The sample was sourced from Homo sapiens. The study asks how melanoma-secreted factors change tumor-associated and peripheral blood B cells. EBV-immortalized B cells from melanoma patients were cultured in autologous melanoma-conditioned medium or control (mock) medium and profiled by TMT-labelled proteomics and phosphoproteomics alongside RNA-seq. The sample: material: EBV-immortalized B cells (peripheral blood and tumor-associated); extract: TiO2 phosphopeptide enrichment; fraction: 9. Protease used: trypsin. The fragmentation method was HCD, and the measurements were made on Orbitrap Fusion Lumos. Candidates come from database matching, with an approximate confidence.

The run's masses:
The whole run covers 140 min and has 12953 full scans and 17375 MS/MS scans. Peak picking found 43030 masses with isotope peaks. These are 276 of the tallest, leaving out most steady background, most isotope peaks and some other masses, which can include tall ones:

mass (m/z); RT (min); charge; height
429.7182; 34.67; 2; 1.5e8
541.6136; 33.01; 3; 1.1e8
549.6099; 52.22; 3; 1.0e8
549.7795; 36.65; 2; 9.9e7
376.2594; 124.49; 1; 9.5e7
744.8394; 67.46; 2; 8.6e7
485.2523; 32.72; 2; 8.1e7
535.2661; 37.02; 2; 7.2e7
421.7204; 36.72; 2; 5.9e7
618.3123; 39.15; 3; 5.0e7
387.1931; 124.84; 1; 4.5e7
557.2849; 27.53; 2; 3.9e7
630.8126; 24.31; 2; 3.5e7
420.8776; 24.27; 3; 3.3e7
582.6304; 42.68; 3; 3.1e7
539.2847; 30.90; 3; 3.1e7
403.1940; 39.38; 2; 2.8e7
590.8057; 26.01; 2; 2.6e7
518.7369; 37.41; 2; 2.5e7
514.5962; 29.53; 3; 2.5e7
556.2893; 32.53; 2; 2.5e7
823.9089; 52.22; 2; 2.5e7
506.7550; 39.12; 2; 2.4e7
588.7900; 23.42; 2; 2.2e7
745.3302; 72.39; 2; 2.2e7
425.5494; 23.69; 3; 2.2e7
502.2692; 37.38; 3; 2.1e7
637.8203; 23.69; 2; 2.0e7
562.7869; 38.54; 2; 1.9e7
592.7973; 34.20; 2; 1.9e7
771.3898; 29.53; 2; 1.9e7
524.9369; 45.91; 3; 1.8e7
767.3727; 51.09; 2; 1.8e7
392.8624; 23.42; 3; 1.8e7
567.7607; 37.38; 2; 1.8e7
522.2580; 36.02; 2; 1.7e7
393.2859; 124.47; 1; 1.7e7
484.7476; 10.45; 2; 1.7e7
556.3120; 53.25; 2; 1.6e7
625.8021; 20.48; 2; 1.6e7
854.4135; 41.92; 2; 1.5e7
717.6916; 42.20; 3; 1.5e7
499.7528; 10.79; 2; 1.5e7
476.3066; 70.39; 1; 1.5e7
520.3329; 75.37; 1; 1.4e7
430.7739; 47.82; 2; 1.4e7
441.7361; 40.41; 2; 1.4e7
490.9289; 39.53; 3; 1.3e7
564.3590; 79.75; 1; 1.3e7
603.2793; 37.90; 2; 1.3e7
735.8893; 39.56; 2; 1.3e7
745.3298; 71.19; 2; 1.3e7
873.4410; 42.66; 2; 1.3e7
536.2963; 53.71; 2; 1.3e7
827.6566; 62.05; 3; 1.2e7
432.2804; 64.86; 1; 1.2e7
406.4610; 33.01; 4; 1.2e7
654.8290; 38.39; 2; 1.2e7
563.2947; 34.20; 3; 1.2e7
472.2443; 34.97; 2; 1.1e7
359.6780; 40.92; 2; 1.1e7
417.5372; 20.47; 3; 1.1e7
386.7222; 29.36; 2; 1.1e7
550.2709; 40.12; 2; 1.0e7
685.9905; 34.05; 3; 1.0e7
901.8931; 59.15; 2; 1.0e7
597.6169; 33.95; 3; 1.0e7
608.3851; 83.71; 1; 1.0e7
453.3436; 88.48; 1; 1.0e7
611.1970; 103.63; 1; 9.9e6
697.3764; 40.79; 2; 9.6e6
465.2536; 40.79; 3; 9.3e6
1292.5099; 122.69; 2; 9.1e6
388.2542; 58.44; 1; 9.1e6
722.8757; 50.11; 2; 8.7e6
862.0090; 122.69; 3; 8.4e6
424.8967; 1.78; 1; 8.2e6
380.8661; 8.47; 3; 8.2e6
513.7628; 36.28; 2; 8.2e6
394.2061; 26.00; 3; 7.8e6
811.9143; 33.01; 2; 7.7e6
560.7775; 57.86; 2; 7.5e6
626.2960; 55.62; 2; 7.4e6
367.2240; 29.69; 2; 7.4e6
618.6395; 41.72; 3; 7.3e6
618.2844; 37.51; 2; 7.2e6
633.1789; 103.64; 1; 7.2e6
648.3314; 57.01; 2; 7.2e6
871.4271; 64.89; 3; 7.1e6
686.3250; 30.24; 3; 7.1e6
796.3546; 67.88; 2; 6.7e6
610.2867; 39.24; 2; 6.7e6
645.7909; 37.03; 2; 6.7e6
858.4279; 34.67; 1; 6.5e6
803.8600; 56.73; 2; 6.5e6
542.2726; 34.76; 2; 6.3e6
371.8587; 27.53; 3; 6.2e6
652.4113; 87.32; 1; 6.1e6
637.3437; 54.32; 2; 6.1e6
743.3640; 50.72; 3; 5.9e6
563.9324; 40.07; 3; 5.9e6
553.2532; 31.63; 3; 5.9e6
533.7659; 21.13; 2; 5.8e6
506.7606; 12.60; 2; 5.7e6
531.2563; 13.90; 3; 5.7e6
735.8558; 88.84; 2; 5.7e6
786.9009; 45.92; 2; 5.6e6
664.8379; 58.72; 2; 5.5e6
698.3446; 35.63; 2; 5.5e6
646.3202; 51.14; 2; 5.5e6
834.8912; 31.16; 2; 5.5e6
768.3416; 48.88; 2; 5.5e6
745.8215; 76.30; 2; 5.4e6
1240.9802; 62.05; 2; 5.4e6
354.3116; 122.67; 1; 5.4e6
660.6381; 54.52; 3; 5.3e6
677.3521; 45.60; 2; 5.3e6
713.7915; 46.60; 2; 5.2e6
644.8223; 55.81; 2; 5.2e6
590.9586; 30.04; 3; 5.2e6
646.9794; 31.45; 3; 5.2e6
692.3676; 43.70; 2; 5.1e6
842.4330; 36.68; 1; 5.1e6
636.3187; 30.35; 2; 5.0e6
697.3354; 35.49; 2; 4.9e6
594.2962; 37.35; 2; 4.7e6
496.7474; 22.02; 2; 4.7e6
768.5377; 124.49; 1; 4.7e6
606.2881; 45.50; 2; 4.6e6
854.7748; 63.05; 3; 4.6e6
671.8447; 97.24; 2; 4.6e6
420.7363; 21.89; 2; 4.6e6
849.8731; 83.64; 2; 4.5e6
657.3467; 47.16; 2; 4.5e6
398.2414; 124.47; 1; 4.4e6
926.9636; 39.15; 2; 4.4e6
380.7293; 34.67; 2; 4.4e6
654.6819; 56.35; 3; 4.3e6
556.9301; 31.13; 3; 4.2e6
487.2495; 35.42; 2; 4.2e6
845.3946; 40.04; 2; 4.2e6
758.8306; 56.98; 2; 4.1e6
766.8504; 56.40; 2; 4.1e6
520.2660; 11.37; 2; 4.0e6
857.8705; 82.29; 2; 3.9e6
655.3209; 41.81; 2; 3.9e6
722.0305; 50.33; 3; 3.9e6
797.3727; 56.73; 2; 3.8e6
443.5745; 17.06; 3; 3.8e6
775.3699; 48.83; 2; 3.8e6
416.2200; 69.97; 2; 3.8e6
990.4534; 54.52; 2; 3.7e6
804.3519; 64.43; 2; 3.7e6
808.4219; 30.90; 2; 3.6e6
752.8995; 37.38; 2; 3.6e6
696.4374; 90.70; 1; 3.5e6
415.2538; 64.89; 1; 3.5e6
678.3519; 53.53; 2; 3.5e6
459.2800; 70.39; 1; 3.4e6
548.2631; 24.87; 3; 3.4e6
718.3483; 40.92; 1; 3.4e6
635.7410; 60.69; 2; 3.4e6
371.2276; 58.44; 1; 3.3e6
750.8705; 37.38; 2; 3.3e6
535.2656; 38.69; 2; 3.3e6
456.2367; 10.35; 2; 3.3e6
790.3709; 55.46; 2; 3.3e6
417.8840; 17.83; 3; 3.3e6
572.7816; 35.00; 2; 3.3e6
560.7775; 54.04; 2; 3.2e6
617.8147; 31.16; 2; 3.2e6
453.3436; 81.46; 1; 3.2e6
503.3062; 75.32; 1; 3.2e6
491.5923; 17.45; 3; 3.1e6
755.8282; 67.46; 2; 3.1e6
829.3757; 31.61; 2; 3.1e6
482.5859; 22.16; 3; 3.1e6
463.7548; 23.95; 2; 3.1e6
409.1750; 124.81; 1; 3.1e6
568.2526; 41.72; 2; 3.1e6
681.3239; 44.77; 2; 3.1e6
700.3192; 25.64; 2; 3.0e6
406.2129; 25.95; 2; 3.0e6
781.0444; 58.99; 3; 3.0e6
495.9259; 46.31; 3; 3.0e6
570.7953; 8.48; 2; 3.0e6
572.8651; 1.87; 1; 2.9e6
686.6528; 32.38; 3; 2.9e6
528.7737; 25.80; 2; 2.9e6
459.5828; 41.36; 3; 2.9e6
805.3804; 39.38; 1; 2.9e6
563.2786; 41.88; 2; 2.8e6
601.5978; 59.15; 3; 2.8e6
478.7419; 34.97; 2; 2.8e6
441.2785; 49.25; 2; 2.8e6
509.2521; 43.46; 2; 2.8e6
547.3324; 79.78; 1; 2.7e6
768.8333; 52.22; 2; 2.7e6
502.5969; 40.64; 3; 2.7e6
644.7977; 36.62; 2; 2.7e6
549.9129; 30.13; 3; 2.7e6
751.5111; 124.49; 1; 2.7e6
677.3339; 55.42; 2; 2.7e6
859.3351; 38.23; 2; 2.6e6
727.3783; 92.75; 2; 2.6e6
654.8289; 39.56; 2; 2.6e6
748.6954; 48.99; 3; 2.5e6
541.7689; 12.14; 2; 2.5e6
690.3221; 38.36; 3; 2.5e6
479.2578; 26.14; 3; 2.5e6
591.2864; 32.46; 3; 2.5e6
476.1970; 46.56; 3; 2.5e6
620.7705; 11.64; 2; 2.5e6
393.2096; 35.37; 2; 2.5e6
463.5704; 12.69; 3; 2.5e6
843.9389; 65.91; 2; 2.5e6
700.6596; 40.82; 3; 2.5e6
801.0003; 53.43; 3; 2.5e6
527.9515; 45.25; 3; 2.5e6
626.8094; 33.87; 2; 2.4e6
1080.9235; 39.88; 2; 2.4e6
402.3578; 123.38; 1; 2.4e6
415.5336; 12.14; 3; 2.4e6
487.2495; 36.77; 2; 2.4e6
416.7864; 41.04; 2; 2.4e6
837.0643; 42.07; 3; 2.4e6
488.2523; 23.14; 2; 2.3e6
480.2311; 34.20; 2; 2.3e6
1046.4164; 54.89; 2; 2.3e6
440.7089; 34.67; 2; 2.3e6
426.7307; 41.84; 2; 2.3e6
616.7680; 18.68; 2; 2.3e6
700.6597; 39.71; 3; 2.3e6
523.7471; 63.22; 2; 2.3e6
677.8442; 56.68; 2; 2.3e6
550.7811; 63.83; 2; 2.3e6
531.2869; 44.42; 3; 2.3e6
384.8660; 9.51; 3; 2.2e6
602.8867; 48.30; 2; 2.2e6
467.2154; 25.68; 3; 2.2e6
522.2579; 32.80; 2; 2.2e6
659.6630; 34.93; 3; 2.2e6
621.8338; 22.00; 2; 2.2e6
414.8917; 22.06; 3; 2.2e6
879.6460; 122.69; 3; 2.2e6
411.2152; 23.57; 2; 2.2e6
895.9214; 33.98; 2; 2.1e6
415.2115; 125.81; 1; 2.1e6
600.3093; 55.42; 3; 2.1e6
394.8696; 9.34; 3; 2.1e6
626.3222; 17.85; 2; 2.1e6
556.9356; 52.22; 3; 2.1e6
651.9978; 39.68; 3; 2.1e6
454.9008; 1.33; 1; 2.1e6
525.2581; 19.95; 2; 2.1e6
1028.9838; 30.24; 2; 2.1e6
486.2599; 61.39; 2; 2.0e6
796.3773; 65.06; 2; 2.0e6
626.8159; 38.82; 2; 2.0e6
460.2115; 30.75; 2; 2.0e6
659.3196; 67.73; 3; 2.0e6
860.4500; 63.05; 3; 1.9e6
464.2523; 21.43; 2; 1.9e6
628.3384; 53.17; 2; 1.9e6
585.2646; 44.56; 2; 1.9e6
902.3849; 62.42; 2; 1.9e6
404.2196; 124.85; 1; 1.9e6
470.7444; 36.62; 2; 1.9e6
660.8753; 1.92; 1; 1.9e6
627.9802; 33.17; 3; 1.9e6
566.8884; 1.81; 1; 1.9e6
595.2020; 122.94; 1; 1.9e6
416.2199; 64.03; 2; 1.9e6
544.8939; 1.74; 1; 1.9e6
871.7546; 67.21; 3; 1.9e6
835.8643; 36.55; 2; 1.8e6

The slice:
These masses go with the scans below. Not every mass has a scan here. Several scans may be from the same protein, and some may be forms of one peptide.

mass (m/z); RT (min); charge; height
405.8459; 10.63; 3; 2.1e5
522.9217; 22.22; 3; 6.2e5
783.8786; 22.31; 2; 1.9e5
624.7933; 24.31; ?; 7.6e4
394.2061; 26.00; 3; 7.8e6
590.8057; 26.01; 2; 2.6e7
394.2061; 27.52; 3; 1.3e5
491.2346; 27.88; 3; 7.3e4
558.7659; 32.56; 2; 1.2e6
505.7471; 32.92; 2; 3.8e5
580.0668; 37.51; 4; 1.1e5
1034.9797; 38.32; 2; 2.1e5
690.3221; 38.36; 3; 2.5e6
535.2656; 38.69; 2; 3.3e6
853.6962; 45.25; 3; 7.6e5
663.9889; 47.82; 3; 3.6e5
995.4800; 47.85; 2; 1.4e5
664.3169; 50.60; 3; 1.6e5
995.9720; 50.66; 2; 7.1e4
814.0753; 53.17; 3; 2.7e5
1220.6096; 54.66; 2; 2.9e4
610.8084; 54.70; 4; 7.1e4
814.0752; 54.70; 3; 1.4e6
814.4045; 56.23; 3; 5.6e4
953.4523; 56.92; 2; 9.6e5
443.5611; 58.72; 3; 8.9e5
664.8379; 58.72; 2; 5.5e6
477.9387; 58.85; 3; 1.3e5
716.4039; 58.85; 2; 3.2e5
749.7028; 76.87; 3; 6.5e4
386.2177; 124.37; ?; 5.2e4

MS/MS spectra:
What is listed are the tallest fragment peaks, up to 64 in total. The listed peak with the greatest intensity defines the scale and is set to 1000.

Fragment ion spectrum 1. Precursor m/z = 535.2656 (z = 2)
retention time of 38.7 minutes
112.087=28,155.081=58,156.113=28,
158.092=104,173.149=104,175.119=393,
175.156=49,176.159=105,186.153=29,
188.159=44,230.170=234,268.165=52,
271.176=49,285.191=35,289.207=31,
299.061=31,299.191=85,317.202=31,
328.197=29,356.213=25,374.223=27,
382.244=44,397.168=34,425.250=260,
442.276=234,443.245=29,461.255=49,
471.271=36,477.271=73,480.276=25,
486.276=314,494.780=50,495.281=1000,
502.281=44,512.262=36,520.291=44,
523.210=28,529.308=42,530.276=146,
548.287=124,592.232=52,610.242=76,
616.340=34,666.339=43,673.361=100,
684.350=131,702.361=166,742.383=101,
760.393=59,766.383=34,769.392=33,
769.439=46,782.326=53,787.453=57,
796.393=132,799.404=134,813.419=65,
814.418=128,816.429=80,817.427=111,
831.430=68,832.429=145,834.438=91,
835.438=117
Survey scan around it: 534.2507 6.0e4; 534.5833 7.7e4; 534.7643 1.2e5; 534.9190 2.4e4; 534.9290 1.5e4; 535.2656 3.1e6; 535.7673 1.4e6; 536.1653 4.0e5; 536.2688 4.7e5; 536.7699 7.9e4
Peptide: [TMT6plex]-S[Phospho]GSSPGLR - fairly confident
Annotation: 112.087 R-NH3 immonium, 158.092 y1-NH3, 175.119 y1, 230.170 whole tag, 268.165 int PGL, 271.176 y2-NH3, 328.197 y3-NH3, 356.213 b2-H3PO4, 397.168 b1, 425.250 y4-NH3, 442.276 y4, 443.245 b3-H3PO4, 486.276 p-H3PO4²⁺, 523.210 b3-H2O, 529.308 y5, 530.276 b4-H3PO4, 610.242 b4-H2O, 616.340 y6, 673.361 y7, 684.350 b6-H3PO4, 782.326 b6

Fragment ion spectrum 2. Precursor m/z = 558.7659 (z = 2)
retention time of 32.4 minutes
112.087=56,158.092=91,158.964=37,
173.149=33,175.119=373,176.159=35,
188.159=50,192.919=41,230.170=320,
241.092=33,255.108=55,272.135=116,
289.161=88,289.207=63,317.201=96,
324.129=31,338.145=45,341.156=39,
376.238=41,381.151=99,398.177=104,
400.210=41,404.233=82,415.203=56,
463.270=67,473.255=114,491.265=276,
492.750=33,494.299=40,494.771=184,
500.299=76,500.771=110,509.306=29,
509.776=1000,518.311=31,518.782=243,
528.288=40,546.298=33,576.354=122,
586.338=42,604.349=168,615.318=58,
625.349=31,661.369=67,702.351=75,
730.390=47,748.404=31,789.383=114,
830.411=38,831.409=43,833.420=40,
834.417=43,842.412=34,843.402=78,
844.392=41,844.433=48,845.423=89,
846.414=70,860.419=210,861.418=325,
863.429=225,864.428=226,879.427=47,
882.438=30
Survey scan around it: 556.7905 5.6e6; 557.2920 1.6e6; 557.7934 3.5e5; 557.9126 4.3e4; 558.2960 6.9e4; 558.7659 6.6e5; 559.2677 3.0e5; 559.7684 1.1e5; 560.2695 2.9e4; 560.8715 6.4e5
Peptide: [TMT6plex]-SSSLGS[Phospho]NR - confident
Annotation: 112.087 R-NH3 immonium, 158.092 y1-NH3, 175.119 y1, 230.170 whole tag, 272.135 y2-NH3, 289.161 y2, 289.207 a1, 317.201 b1, 376.238 a2, 404.233 b2, 415.203 y4-H3PO4, 463.270 a3, 473.255 b3-H2O, 491.265 b3, 509.776 p-H3PO4²⁺, 528.288 y5-H3PO4, 576.354 a4, 586.338 b4-H2O, 604.349 b4, 615.318 y6-H3PO4, 661.369 b5, 702.351 y7-H3PO4, 730.390 b6-H3PO4, 844.433 b7-H3PO4

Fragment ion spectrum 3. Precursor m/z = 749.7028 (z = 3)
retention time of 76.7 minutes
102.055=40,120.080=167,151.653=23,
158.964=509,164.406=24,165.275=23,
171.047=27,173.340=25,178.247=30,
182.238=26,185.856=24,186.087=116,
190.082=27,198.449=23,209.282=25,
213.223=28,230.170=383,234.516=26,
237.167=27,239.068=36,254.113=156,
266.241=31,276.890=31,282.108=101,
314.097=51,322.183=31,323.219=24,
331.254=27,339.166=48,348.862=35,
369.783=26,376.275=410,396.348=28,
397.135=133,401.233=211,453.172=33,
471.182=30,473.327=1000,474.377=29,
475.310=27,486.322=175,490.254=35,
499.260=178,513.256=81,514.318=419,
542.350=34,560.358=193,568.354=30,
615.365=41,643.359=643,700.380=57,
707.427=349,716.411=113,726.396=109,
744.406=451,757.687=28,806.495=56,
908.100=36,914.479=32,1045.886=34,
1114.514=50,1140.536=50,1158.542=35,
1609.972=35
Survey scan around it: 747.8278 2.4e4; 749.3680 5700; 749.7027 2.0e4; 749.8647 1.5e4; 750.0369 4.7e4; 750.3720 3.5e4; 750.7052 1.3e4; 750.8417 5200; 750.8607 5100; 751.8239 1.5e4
Peptide: [TMT6plex]-GNIETTS[Phospho]EDGQVFSPK[TMT6plex] - leaning or [TMT6plex]-GNIETT[Phospho]SEDGQVFSPK[TMT6plex] - doubtful
Localization is not certain.
Annotation (top candidate): 102.055 E immonium, 120.080 F immonium, 186.087 int GQ, 230.170 whole tag, 237.167 y2²⁺, 376.275 y1, 401.233 b2, 473.327 y2, 486.322 a3, 514.318 b3, 542.350 y3-H2O, 560.358 y3, 615.365 a4, 643.359 b4, 707.427 y4, 716.411 a5, 726.396 b5-H2O, 744.406 b5, 806.495 y5, 914.479 b7-H3PO4, 1158.542 b9-H3PO4

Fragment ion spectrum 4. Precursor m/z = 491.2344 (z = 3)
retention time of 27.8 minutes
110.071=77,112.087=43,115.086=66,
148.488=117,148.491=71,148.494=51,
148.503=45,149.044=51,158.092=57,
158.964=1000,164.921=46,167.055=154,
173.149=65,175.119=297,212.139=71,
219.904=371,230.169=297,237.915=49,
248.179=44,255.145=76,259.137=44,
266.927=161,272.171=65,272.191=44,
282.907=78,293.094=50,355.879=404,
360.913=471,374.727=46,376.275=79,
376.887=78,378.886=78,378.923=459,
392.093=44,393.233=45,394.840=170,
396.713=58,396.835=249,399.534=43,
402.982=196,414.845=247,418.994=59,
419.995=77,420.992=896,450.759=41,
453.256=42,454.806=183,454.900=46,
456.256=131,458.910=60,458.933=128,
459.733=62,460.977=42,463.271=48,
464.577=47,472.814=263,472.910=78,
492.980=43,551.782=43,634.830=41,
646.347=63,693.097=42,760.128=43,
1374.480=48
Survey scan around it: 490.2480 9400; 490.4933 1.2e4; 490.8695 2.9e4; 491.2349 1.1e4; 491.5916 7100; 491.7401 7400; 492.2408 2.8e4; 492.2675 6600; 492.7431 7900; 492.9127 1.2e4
Peptide: [TMT6plex]-YRNEGS[Phospho]PSPR - fairly confident
Annotation: 112.087 R-NH3 immonium, 158.092 y1-NH3, 175.119 y1, 230.169 whole tag, 255.145 y2-NH3, 272.171 y2, 393.233 b1, 396.713 b4²⁺, 456.256 y4, 459.733 b6-H3PO4²⁺, 551.782 b8-H3PO4²⁺, 646.347 b3-NH3

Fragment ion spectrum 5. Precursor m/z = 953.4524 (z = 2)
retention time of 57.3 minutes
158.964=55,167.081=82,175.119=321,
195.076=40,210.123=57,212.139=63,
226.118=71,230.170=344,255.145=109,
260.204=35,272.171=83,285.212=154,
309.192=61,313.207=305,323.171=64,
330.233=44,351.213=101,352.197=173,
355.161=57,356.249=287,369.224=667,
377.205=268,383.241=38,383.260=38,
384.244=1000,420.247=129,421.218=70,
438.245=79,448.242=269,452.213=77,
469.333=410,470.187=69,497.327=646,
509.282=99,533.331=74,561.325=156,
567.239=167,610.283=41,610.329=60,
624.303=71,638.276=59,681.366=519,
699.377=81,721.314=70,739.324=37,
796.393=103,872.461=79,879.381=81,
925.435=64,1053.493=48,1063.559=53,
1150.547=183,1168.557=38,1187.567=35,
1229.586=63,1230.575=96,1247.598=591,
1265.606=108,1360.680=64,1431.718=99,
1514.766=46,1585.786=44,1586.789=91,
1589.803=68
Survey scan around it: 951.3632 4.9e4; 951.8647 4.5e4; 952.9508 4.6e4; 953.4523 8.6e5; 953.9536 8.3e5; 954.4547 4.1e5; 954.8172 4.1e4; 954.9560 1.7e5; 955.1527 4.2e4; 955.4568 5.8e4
Peptide: [TMT6plex]-M[Oxidation]ALPPQEDATAS[Phospho]PPR - fairly confident
Annotation: 175.119 y1, 226.118 int PQ, 230.170 whole tag, 255.145 y2-NH3, 272.171 y2, 323.171 int PPQ, 351.213 y3-H2O, 352.197 y3-NH3, 355.161 int PQE, 369.224 y3, 377.205 b1, 384.244 b2-CH4SO, 420.247 a2, 438.245 y4-H3PO4, 448.242 b2, 452.213 int PPQE, 470.187 int PQED, 497.327 b3-CH4SO, 509.282 y5-H3PO4, 533.331 a3, 561.325 b3, 567.239 y10-H2O²⁺, 610.329 y6-H3PO4, 624.303 y12-H3PO4²⁺, 638.276 int PPQEDA, 681.366 y7-H3PO4, 721.314 y13-NH3²⁺, 796.393 y8-H3PO4, 925.435 y9-H3PO4, 1053.493 y10-H3PO4, 1063.559 b8-CH4SO, 1150.547 y11-H3PO4, 1247.598 y12-H3PO4, 1360.680 y13-H3PO4, 1431.718 y14-H3PO4

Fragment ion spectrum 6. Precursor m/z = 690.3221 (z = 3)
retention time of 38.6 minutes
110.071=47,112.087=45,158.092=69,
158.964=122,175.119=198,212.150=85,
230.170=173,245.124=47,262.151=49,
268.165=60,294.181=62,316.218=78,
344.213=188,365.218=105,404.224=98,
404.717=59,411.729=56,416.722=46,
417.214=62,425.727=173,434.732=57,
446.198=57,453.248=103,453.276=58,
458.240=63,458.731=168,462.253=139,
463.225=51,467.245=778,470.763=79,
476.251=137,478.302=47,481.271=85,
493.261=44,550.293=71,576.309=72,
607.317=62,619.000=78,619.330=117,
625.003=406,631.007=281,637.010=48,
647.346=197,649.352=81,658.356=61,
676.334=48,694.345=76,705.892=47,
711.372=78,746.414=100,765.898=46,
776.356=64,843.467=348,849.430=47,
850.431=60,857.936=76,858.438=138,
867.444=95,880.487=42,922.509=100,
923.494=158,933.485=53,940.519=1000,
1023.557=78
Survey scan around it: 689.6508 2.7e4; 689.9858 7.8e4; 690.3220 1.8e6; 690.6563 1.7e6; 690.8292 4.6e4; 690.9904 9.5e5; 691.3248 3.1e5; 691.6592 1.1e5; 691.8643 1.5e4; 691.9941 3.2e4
Peptide: [TMT6plex]-NHS[Phospho]GSRT[Phospho]PPVALNSSR - tentative or [TMT6plex]-NHSGS[Phospho]RT[Phospho]PPVALNSSR - tentative
Localization is not certain.
Annotation (top candidate): 110.071 H immonium, 112.087 R-NH3 immonium, 158.092 y1-NH3, 175.119 y1, 230.170 whole tag, 245.124 y2-NH3, 262.151 y2, 268.165 int PVA, 294.181 int PPV, 316.218 a1, 344.213 b1, 365.218 int PPVA, 425.727 b6-H3PO4²⁺, 446.198 y4-NH3, 453.276 a2, 462.253 y9-NH3²⁺, 463.225 y4, 470.763 y9²⁺, 478.302 int PPVAL, 481.271 b2, 550.293 b3-H3PO4, 576.309 y5, 607.317 b4-H3PO4, 647.346 y6, 694.345 b5-H3PO4, 746.414 y7, 843.467 y8, 922.509 y9-H2O, 923.494 y9-NH3, 940.519 y9, 1023.557 y10-H3PO4

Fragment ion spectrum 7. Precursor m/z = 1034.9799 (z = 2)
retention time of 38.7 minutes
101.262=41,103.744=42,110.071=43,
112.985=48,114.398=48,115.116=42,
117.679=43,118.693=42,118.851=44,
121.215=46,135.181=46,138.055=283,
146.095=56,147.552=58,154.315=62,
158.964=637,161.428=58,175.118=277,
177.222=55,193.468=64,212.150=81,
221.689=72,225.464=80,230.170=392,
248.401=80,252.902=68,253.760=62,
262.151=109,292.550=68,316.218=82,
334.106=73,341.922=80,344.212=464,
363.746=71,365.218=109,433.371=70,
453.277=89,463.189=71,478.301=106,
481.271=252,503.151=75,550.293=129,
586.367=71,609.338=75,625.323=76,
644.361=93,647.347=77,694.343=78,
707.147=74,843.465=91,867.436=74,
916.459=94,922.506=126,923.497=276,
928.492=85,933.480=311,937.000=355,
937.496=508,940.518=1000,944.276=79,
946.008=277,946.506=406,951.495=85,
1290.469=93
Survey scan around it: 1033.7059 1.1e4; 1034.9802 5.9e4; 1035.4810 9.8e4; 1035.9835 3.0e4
Peptide: [TMT6plex]-NHSGS[Phospho]RT[Phospho]PPVALNSSR - leaning or [TMT6plex]-NHS[Phospho]GSRT[Phospho]PPVALNSSR - doubtful
Localization is not certain.
Annotation (top candidate): 110.071 H immonium, 175.118 y1, 230.170 whole tag, 262.151 y2, 316.218 a1, 344.212 b1, 365.218 int PPVA, 453.277 a2, 478.301 int PPVAL, 481.271 b2, 550.293 b3-H2O, 625.323 b4, 647.347 y6, 694.343 b5-H3PO4, 843.465 y8, 922.506 y9-H2O, 923.497 y9-NH3, 940.518 y9

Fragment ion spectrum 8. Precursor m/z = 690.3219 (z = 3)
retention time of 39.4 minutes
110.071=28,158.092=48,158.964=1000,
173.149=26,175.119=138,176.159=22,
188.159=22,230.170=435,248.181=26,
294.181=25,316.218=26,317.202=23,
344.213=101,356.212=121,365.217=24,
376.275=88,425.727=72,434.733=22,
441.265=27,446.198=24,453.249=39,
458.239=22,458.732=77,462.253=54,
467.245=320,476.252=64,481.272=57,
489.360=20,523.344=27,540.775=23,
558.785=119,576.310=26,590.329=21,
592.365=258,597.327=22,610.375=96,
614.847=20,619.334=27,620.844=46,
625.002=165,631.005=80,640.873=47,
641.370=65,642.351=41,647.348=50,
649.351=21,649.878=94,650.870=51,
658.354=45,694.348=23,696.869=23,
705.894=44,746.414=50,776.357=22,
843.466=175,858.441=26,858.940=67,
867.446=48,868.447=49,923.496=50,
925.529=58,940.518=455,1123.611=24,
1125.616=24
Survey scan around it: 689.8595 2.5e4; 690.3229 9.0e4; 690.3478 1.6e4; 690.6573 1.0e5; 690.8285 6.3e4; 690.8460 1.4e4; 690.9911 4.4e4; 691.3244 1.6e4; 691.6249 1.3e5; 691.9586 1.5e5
Peptide: [TMT6plex]-NHS[Phospho]GSRT[Phospho]PPVALNSSR - tentative or [TMT6plex]-NHSGS[Phospho]RT[Phospho]PPVALNSSR - tentative
Localization is not certain.
Annotation (top candidate): 110.071 H immonium, 158.092 y1-NH3, 175.119 y1, 230.170 whole tag, 294.181 int PPV, 316.218 a1, 344.213 b1, 365.217 int PPVA, 425.727 b6-H3PO4²⁺, 446.198 y4-NH3, 462.253 y9-NH3²⁺, 481.272 b2, 576.310 y5, 590.329 y11-H3PO4²⁺, 647.348 y6, 694.348 b5-H3PO4, 746.414 y7, 843.466 y8, 923.496 y9-NH3, 940.518 y9

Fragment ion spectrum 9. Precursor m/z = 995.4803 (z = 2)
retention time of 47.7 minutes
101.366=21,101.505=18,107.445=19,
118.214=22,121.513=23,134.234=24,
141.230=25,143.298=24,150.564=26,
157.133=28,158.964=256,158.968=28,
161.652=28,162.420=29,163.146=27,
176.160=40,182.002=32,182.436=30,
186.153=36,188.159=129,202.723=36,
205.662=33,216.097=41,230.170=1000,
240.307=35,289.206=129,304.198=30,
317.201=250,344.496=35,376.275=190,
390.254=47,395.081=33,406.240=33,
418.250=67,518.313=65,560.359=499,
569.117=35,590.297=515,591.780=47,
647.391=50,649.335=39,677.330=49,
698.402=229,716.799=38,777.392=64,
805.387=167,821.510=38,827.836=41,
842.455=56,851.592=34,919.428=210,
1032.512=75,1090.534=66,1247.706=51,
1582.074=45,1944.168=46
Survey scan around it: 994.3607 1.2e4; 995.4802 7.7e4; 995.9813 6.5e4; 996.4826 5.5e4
Peptide: [TMT6plex]-STGDSQNLGS[Phospho]SSPSK[TMT6plex] - tentative or [TMT6plex]-STGDSQNLGSS[Phospho]SPSK[TMT6plex] - doubtful
Localization is not certain.
Annotation (top candidate): 216.097 int SQ, 230.170 whole tag, 289.206 a1, 317.201 b1, 376.275 y1, 390.254 a2, 418.250 b2, 560.359 y3, 590.297 b4, 647.391 y4, 649.335 a5, 677.330 b5, 777.392 a6, 805.387 b6, 919.428 b7, 1032.512 b8

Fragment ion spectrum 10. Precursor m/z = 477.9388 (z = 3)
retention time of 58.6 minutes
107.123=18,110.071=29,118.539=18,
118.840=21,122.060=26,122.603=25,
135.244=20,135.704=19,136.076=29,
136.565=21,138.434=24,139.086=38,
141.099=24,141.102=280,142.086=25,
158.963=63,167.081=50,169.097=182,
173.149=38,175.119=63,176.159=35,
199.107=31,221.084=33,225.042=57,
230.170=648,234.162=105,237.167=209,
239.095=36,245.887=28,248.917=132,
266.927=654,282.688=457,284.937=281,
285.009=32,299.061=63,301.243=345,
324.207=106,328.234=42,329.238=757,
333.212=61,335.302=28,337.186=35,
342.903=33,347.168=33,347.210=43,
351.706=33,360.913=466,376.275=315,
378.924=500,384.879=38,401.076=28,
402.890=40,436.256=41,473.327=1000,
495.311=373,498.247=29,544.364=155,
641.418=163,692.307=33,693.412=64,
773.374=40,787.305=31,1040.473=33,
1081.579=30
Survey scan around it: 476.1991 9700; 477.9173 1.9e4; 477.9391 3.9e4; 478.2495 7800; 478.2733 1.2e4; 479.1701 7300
Peptide: [TMT6plex]-VPS[Phospho]PTPAPK[TMT6plex] - fairly confident
Annotation: 230.170 whole tag, 237.167 y2²⁺, 301.243 a1, 329.238 b1, 376.275 y1, 473.327 y2, 495.311 b3-H3PO4, 544.364 y3, 641.418 y4, 693.412 b5-H3PO4, 773.374 b5-H2O

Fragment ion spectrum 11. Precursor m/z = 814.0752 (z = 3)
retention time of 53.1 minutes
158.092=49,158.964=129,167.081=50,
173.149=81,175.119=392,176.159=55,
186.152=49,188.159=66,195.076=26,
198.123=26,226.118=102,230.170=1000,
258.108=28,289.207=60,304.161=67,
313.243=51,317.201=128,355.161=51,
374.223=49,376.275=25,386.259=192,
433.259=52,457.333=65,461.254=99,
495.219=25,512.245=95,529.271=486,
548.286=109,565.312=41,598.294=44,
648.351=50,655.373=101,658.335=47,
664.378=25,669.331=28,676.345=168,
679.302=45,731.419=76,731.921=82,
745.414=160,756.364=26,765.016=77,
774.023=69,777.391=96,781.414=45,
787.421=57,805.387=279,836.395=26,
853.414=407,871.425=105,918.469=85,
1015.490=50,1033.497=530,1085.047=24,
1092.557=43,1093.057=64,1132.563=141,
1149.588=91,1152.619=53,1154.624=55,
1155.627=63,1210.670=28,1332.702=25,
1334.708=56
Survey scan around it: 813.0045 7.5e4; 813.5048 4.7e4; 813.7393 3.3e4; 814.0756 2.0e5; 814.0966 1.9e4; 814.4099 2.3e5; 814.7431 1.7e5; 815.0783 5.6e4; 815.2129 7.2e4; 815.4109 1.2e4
Peptide: [TMT6plex]-SGSSQELDVK[TMT6plex]PSAS[Phospho]PQER - confident
Annotation: 158.092 y1-NH3, 175.119 y1, 198.123 int PQ-CO, 226.118 int PQ, 230.170 whole tag, 258.108 int QE, 289.207 a1, 304.161 y2, 317.201 b1, 355.161 int PQE, 374.223 b2, 433.259 a3, 457.333 int VK[TMT6plex], 461.254 b3, 512.245 y4-NH3, 529.271 y4, 548.286 b4, 598.294 y5-H3PO4, 648.351 a5, 655.373 y10-H3PO4²⁺, 658.335 b5-H2O, 669.331 y6-H3PO4, 676.345 b5, 745.414 b10²⁺, 756.364 y7-H3PO4, 777.391 a6, 781.414 p-H3PO4³⁺, 805.387 b6, 853.414 y8-H3PO4, 918.469 b7, 1015.490 b8-H2O, 1033.497 b8, 1132.563 b9, 1210.670 y9-H3PO4

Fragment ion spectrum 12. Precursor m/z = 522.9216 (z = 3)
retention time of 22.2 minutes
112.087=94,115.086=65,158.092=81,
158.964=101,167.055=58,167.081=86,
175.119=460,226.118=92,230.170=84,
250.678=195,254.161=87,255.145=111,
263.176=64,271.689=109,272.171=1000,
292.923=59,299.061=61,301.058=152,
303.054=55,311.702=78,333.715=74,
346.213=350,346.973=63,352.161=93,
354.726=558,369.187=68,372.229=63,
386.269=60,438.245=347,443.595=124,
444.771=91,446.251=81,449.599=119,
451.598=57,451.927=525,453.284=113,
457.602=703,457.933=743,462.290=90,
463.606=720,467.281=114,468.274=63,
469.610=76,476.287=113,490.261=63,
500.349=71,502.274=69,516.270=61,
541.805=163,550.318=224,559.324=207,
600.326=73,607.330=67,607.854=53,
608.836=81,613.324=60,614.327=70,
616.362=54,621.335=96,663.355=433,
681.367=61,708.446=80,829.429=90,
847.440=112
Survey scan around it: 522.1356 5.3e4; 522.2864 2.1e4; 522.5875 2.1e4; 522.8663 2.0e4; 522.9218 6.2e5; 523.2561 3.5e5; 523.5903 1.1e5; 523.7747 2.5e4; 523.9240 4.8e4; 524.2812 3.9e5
Peptide: [TMT6plex]-RRPS[Phospho]PQPS[Phospho]PR - confident
Annotation: 112.087 R-NH3 immonium, 158.092 y1-NH3, 175.119 y1, 230.170 whole tag, 254.161 y2-H2O, 255.145 y2-NH3, 263.176 b2-NH3²⁺, 271.689 b2²⁺, 272.171 y2, 311.702 b3-NH3²⁺, 354.726 b4-H3PO4²⁺, 386.269 b1, 438.245 y4-H3PO4, 467.281 b6-H3PO4²⁺, 490.261 p-H3PO4³⁺, 516.270 b6²⁺, 663.355 y6-H3PO4, 708.446 b4-H3PO4

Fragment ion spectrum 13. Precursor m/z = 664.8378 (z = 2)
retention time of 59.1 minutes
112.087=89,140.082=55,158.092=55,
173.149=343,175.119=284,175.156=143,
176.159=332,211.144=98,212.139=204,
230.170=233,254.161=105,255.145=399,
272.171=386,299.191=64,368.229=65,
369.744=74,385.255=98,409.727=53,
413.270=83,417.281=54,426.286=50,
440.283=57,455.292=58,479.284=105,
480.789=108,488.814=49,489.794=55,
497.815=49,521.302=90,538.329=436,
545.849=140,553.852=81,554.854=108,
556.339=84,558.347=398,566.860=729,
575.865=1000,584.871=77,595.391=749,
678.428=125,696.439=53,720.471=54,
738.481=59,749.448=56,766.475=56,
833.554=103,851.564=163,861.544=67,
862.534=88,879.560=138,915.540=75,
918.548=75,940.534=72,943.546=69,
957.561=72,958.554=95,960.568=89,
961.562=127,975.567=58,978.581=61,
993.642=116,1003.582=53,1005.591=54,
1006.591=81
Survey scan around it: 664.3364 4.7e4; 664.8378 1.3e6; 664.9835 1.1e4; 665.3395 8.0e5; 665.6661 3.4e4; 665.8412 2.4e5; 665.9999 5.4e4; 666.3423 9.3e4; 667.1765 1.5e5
Peptide: [TMT6plex]-S[Phospho]RT[Phospho]PLLPR - confident
Annotation: 112.087 R-NH3 immonium, 158.092 y1-NH3, 175.119 y1, 230.170 whole tag, 254.161 y2-H2O, 255.145 y2-NH3, 272.171 y2, 368.229 y3-NH3, 385.255 y3, 455.292 b2-H3PO4, 595.391 y5, 678.428 y6-H3PO4

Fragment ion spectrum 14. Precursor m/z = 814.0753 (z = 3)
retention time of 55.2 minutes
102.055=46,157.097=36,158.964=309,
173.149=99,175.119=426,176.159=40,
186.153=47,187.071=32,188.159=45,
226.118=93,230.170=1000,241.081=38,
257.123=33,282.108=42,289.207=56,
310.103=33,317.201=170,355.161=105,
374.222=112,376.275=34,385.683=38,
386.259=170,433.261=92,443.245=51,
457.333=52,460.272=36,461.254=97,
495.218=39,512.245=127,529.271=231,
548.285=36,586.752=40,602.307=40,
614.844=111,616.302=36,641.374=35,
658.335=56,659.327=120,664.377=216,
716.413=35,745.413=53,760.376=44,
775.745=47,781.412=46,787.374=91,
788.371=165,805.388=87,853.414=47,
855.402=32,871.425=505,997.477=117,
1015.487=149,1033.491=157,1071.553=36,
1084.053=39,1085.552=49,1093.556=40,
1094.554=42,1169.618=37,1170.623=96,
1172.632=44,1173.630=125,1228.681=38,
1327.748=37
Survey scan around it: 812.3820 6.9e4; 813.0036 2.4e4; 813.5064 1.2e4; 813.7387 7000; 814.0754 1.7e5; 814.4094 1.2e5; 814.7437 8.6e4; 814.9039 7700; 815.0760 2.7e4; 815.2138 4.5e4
Same precursor as scan 11, but 2 min later. A modification may sit on another residue here, which would move the fragments between the two sites. Shared peaks include that scan's b1, b2, b3, y1 and y4.
Peptide: [TMT6plex]-SGSS[Phospho]QELDVK[TMT6plex]PSASPQER - fairly confident or [TMT6plex]-SGS[Phospho]SQELDVK[TMT6plex]PSASPQER - doubtful
Localization is not certain.
Annotation (top candidate): 102.055 E immonium, 175.119 y1, 226.118 int PQ, 230.170 whole tag, 289.207 a1, 317.201 b1, 355.161 int PQE, 374.222 b2, 433.261 a3, 443.245 b3-H2O, 457.333 int VK[TMT6plex], 461.254 b3, 512.245 y4-NH3, 529.271 y4, 614.844 y9²⁺, 616.302 y5, 658.335 b5-H3PO4, 664.377 y10²⁺, 781.412 p-H3PO4³⁺, 787.374 b6-H3PO4, 853.414 y8-H2O, 871.425 y8, 1015.487 b8-H3PO4, 1228.681 y9, 1327.748 y10

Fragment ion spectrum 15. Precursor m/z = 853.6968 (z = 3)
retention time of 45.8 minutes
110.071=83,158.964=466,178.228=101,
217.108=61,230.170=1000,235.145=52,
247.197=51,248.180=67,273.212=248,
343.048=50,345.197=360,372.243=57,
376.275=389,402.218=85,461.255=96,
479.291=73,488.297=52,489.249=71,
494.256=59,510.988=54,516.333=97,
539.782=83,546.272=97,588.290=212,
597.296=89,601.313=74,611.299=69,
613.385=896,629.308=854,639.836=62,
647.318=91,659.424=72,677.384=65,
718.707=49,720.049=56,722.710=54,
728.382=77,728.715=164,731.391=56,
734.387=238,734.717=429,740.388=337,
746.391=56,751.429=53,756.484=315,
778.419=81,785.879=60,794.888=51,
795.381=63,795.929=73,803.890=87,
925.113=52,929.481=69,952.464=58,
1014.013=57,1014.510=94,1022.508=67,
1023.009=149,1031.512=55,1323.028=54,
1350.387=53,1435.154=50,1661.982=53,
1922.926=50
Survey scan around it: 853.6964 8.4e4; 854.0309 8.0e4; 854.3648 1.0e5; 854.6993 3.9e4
Peptide: [TMT6plex]-DGSGTPSRHS[Phospho]LSGS[Phospho]S[Phospho]PGM[Oxidation]K[TMT6plex] - doubtful or [TMT6plex]-DGSGTPSRHS[Phospho]LS[Phospho]GSS[Phospho]PGM[Oxidation]K[TMT6plex] - doubtful or [TMT6plex]-DGSGTPSRHS[Phospho]LS[Phospho]GS[Phospho]SPGM[Oxidation]K[TMT6plex] - doubtful or [TMT6plex]-DGSGTPS[Phospho]RHSLSGS[Phospho]S[Phospho]PGM[Oxidation]K[TMT6plex] - doubtful
Localization is not certain.
Annotation (top candidate): 110.071 H immonium, 230.170 whole tag, 345.197 b1, 376.275 y1, 402.218 b2, 461.255 a3, 489.249 b3, 494.256 b8²⁺, 516.333 y3-CH4SO, 546.272 b4, 597.296 b10-H3PO4²⁺, 613.385 y4-CH4SO, 629.308 b5-H2O, 647.318 b5, 677.384 y4

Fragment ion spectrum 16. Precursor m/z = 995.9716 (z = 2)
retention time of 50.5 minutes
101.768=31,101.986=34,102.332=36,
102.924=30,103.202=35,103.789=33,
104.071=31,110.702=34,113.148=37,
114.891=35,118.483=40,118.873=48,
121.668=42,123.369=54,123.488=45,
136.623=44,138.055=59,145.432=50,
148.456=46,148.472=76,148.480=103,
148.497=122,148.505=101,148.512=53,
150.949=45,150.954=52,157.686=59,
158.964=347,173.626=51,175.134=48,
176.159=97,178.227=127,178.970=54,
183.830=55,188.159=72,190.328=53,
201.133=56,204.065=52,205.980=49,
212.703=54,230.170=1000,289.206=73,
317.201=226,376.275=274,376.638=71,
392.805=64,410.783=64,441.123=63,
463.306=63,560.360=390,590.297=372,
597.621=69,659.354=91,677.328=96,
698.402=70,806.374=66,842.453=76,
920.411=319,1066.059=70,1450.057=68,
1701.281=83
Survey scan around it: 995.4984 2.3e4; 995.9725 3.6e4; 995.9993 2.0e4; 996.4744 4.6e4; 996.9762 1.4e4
Peptide: [TMT6plex]-STGDSQ[Deamidated]NLGS[Phospho]SSPSK[TMT6plex] - leaning or [TMT6plex]-STGDSQN[Deamidated]LGS[Phospho]SSPSK[TMT6plex] - doubtful
Annotation (top candidate): 230.170 whole tag, 289.206 a1, 317.201 b1, 376.275 y1, 463.306 y2, 560.360 y3, 590.297 b4, 677.328 b5, 806.374 b6, 920.411 b7

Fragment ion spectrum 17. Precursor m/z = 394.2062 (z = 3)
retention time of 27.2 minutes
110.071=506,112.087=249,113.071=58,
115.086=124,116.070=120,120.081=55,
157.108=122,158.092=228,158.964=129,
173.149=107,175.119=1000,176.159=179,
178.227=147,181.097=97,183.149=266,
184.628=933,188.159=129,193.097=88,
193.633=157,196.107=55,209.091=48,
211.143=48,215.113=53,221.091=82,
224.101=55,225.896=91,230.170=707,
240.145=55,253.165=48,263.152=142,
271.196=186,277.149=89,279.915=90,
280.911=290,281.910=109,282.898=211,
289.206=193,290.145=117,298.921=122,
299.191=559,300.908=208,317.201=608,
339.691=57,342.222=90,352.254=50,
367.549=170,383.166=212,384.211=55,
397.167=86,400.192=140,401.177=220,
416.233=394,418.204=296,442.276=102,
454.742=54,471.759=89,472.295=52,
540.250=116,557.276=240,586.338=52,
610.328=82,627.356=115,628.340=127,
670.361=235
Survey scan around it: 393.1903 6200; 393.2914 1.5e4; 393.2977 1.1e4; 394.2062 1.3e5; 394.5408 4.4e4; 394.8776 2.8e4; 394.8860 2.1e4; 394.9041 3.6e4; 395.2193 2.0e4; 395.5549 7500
Peptide: [TMT6plex]-S[Phospho]PIRQDR - confident
Annotation: 112.087 R-NH3 immonium, 157.108 y1-H2O, 158.092 y1-NH3, 175.119 y1, 230.170 whole tag, 290.145 y2, 384.211 y6-NH3²⁺, 397.167 b1, 400.192 y3-H2O, 401.177 y3-NH3, 418.204 y3, 557.276 y4-NH3, 610.328 int PIRQD, 670.361 y5-NH3

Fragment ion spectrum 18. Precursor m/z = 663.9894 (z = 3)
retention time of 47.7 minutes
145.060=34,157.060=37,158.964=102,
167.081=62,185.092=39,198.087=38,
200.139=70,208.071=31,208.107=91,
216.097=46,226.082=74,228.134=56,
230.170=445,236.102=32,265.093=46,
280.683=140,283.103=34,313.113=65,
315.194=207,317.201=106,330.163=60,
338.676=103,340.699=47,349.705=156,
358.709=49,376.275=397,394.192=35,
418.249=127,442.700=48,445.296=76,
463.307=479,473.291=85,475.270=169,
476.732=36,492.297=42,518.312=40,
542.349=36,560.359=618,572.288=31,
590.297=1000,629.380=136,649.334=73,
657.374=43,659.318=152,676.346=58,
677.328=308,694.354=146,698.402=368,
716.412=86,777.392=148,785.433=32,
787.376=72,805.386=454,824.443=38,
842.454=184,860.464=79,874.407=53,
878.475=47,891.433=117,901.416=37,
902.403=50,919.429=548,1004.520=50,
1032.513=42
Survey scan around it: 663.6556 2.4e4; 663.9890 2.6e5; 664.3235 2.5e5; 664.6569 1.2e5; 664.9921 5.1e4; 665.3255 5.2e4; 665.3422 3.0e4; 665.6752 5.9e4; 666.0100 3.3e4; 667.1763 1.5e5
Peptide: [TMT6plex]-STGDSQNLGSSS[Phospho]PSK[TMT6plex] - confident
Annotation: 145.060 int GS, 167.081 int PS-H2O, 185.092 int PS, 198.087 int SQ-H2O, 200.139 int NL-CO, 216.097 int SQ, 228.134 int NL, 230.170 whole tag, 280.683 y3²⁺, 315.194 y4-H3PO4²⁺, 317.201 b1, 358.709 y5-H3PO4²⁺, 376.275 y1, 418.249 b2, 442.700 y6-NH3²⁺, 445.296 y2-H2O, 463.307 y2, 475.270 b3, 542.349 y3-H2O, 560.359 y3, 572.288 b4-H2O, 590.297 b4, 629.380 y4-H3PO4, 649.334 a5, 659.318 b5-H2O, 677.328 b5, 716.412 y5-H3PO4, 777.392 a6, 787.376 b6-H2O, 805.386 b6, 860.464 y7-H3PO4, 891.433 a7, 901.416 y6, 902.403 b7-NH3, 919.429 b7, 1004.520 a8, 1032.513 b8

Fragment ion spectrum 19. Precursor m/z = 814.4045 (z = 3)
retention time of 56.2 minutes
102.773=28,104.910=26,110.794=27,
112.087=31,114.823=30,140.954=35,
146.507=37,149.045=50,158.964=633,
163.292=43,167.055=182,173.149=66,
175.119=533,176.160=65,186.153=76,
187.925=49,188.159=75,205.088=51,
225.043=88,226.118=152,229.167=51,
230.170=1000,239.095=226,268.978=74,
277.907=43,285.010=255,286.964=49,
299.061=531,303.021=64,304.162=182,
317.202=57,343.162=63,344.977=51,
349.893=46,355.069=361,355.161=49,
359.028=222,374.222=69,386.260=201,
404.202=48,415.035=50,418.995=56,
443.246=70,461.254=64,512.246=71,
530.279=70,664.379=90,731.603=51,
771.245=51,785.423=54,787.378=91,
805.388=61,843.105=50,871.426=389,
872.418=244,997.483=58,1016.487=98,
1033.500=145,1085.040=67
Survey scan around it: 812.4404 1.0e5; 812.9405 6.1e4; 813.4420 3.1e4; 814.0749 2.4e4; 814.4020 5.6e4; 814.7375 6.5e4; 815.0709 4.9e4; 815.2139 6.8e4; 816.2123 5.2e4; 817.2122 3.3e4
Peptide: [TMT6plex]-SGSS[Phospho]QELDVK[TMT6plex]PSASPQER isolated at M+1 - leaning or [TMT6plex]-SGSSQELDVK[TMT6plex]PSAS[Phospho]PQER isolated at M+1 - doubtful
Localization is not certain.
Annotation (top candidate): 112.087 R-NH3 immonium, 175.119 y1, 230.170 whole tag, 304.162 y2, 317.202 b1, 343.162 int PSAS, 355.161 int PQE, 374.222 b2, 443.246 b3-H2O, 461.254 b3, 512.246 y4-NH3, 530.279 b4-H3PO4, 664.379 y10²⁺, 787.378 b6-H3PO4, 871.426 y8

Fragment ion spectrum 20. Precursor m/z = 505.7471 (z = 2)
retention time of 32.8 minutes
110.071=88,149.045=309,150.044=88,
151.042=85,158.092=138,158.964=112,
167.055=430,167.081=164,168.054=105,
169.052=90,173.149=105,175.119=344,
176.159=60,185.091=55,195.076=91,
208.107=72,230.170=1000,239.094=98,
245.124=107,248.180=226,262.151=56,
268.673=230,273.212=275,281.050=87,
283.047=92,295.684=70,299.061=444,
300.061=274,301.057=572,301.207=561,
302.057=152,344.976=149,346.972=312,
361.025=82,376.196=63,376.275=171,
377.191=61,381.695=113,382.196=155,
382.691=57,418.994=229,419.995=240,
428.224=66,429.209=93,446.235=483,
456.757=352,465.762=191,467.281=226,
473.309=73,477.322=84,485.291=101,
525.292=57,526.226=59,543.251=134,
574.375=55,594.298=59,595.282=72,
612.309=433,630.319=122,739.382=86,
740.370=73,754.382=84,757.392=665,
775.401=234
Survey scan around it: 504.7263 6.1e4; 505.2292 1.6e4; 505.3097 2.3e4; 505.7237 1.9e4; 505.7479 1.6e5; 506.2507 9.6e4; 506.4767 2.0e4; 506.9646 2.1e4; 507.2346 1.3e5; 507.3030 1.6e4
Peptide: [TMT6plex]-APS[Phospho]PSSR - leaning
Annotation: 158.092 y1-NH3, 175.119 y1, 230.170 whole tag, 245.124 y2-NH3, 262.151 y2, 273.212 a1, 301.207 b1, 428.224 y4-H2O, 429.209 y4-NH3, 446.235 y4, 456.757 p-H3PO4²⁺, 467.281 b3-H3PO4, 612.309 y6-H3PO4

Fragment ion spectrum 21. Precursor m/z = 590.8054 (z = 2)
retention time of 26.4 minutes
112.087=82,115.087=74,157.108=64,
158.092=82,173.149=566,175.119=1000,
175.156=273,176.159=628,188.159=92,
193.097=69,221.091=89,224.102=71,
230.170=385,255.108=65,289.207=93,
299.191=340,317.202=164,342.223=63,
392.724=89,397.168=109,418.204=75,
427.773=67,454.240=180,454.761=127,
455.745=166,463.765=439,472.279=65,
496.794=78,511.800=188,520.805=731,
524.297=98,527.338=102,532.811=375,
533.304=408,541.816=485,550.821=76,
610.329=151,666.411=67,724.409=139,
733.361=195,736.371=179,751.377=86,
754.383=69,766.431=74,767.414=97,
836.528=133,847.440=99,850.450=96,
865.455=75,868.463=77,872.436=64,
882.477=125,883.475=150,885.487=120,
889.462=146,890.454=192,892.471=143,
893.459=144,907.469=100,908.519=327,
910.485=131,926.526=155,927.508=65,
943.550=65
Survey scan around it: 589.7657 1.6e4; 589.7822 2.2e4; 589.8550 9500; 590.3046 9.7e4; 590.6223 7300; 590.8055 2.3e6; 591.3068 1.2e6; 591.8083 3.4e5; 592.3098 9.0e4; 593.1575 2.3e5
Same neutral mass as scan 17, in a different charge state. Shared peaks include that scan's b1, y1 and y3.
Peptide: [TMT6plex]-S[Phospho]PIRQDR - fairly confident
Annotation: 112.087 R-NH3 immonium, 157.108 y1-H2O, 158.092 y1-NH3, 175.119 y1, 230.170 whole tag, 392.724 y6²⁺, 397.168 b1, 418.204 y3, 454.761 b6-H3PO4²⁺, 541.816 p-H3PO4²⁺, 610.329 int PIRQD, 766.431 y6-H2O, 767.414 y6-NH3, 908.519 b6-H3PO4

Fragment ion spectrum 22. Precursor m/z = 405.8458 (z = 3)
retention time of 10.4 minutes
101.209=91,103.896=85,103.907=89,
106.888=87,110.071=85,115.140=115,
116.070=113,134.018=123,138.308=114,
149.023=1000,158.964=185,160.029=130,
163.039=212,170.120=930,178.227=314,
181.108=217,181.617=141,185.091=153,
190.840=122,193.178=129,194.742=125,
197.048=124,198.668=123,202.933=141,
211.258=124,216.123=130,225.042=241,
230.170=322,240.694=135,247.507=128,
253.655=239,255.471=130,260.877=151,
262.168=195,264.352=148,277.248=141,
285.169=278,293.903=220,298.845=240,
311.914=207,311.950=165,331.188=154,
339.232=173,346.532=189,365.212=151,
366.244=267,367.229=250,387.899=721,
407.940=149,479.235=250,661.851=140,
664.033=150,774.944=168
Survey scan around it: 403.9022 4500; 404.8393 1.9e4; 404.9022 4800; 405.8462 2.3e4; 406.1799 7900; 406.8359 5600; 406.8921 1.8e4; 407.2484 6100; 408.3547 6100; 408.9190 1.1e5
Peptide: no reliable match

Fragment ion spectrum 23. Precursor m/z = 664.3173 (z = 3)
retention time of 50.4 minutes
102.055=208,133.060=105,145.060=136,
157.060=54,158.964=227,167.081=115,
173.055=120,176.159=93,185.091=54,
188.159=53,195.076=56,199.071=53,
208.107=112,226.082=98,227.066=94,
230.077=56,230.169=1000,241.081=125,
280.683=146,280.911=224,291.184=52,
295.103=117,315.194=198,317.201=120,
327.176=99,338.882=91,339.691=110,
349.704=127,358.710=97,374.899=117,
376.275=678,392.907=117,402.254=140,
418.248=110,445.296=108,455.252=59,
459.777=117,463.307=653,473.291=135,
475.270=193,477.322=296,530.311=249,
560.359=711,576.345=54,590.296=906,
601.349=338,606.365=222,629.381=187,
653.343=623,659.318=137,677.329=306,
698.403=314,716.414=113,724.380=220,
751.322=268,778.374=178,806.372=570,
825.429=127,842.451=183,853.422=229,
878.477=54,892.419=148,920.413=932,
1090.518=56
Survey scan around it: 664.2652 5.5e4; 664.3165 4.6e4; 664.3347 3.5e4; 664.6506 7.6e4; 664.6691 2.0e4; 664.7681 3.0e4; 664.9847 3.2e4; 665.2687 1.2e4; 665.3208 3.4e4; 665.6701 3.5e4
Relative to scan 18, this peptide measures about 0.98 Da heavier. Shared peaks include scan 18's b2, b3, b4, b5, y1, y2, y3 and y3²⁺. Moved by the same mass: that scan's b6 to 806.372, b7 to 920.413.
Peptide: [TMT6plex]-STGDSQ[Deamidated]NLGS[Phospho]SSPSK[TMT6plex] - leaning or [TMT6plex]-STGDSQN[Deamidated]LGS[Phospho]SSPSK[TMT6plex] - doubtful
Annotation (top candidate): 145.060 int GD-CO, 167.081 int SP-H2O, 173.055 int GD, 185.091 int SP, 230.169 whole tag, 280.683 y3²⁺, 315.194 y4-H2O²⁺, 317.201 b1, 358.710 y5-H2O²⁺, 376.275 y1, 418.248 b2, 445.296 y2-H2O, 463.307 y2, 475.270 b3, 560.359 y3, 590.296 b4, 629.381 y4-H2O, 659.318 b5-H2O, 677.329 b5, 716.414 y5-H2O, 778.374 a6, 806.372 b6, 892.419 a7, 920.413 b7, 1090.518 b9

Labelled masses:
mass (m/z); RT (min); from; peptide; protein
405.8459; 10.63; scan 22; unlabelled; -
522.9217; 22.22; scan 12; [TMT6plex]-RRPS[Phospho]PQPS[Phospho]PR; SRRM2
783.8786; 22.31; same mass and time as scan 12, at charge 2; [TMT6plex]-RRPS[Phospho]PQPS[Phospho]PR; SRRM2
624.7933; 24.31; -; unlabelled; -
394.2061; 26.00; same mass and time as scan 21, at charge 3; [TMT6plex]-S[Phospho]PIRQDR; SRRM2
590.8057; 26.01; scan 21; [TMT6plex]-S[Phospho]PIRQDR; SRRM2
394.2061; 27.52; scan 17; [TMT6plex]-S[Phospho]PIRQDR; SRRM2
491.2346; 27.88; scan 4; [TMT6plex]-YRNEGS[Phospho]PSPR; ZC3H13
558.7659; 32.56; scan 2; [TMT6plex]-SSSLGS[Phospho]NR; ZC3H13
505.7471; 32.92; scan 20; [TMT6plex]-APS[Phospho]PSSR (uncertain); SRRM2, if the peptide is right
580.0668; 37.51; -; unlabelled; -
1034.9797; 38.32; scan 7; [TMT6plex]-NHSGS[Phospho]RT[Phospho]PPVALNSSR (site uncertain); SRRM2
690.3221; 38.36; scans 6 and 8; [TMT6plex]-NHS[Phospho]GSRT[Phospho]PPVALNSSR (site uncertain); SRRM2
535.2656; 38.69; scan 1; [TMT6plex]-S[Phospho]GSSPGLR; SRRM2
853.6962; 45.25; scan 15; [TMT6plex]-DGSGTPSRHS[Phospho]LSGS[Phospho]S[Phospho]PGM[Oxidation]K[TMT6plex] (only a guess); SRRM2, if the peptide is right
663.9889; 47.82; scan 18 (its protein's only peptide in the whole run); [TMT6plex]-STGDSQNLGSSS[Phospho]PSK[TMT6plex]; GAS7 (rests on one peptide)
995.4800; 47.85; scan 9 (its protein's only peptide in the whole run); [TMT6plex]-STGDSQNLGS[Phospho]SSPSK[TMT6plex] (site uncertain); GAS7 (rests on one peptide)
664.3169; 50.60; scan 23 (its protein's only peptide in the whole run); [TMT6plex]-STGDSQ[Deamidated]NLGS[Phospho]SSPSK[TMT6plex] (uncertain); GAS7 (rests on one peptide)
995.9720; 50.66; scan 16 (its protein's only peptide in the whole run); [TMT6plex]-STGDSQ[Deamidated]NLGS[Phospho]SSPSK[TMT6plex] (uncertain); GAS7, if the peptide is right (rests on one peptide)
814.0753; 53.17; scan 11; [TMT6plex]-SGSSQELDVK[TMT6plex]PSAS[Phospho]PQER; SRRM2
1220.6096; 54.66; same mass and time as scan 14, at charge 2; [TMT6plex]-SGSS[Phospho]QELDVK[TMT6plex]PSASPQER (site uncertain); SRRM2
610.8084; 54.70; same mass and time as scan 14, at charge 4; [TMT6plex]-SGSS[Phospho]QELDVK[TMT6plex]PSASPQER (site uncertain); SRRM2
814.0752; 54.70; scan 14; [TMT6plex]-SGSS[Phospho]QELDVK[TMT6plex]PSASPQER (site uncertain); SRRM2
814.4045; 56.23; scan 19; [TMT6plex]-SGSS[Phospho]QELDVK[TMT6plex]PSASPQER isolated at M+1 (uncertain); SRRM2, if the peptide is right
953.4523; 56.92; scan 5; [TMT6plex]-M[Oxidation]ALPPQEDATAS[Phospho]PPR; SRRM2
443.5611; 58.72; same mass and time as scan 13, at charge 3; [TMT6plex]-S[Phospho]RT[Phospho]PLLPR; SRRM2
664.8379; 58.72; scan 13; [TMT6plex]-S[Phospho]RT[Phospho]PLLPR; SRRM2
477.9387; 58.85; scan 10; [TMT6plex]-VPS[Phospho]PTPAPK[TMT6plex]; SRRM2
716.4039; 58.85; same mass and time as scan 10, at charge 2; [TMT6plex]-VPS[Phospho]PTPAPK[TMT6plex]; SRRM2
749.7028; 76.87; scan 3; [TMT6plex]-GNIETTS[Phospho]EDGQVFSPK[TMT6plex] (site uncertain); ZC3H13
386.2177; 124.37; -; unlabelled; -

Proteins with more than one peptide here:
- Scans 1, 5, 6, 7, 8, 10, 11, 12, 13, 14, 17 and 21: 8 peptides of Serine/arginine repetitive matrix protein 2 (SRRM2, Q9UQ35). These scans cover residues 1112-1118, 1168-1182, 1441-1448, 1539-1556, 2032-2039, 2098-2113, 2579-2587 and 2699-2708 of its 2752 residues. Scans 15, 19 and 20 may belong here too.
- Scans 2, 3 and 4: 3 peptides of Zinc finger CCCH domain-containing protein 13 (ZC3H13, Q5T200). These scans cover residues 826-835, 980-995 and 1189-1196 of its 1668 residues.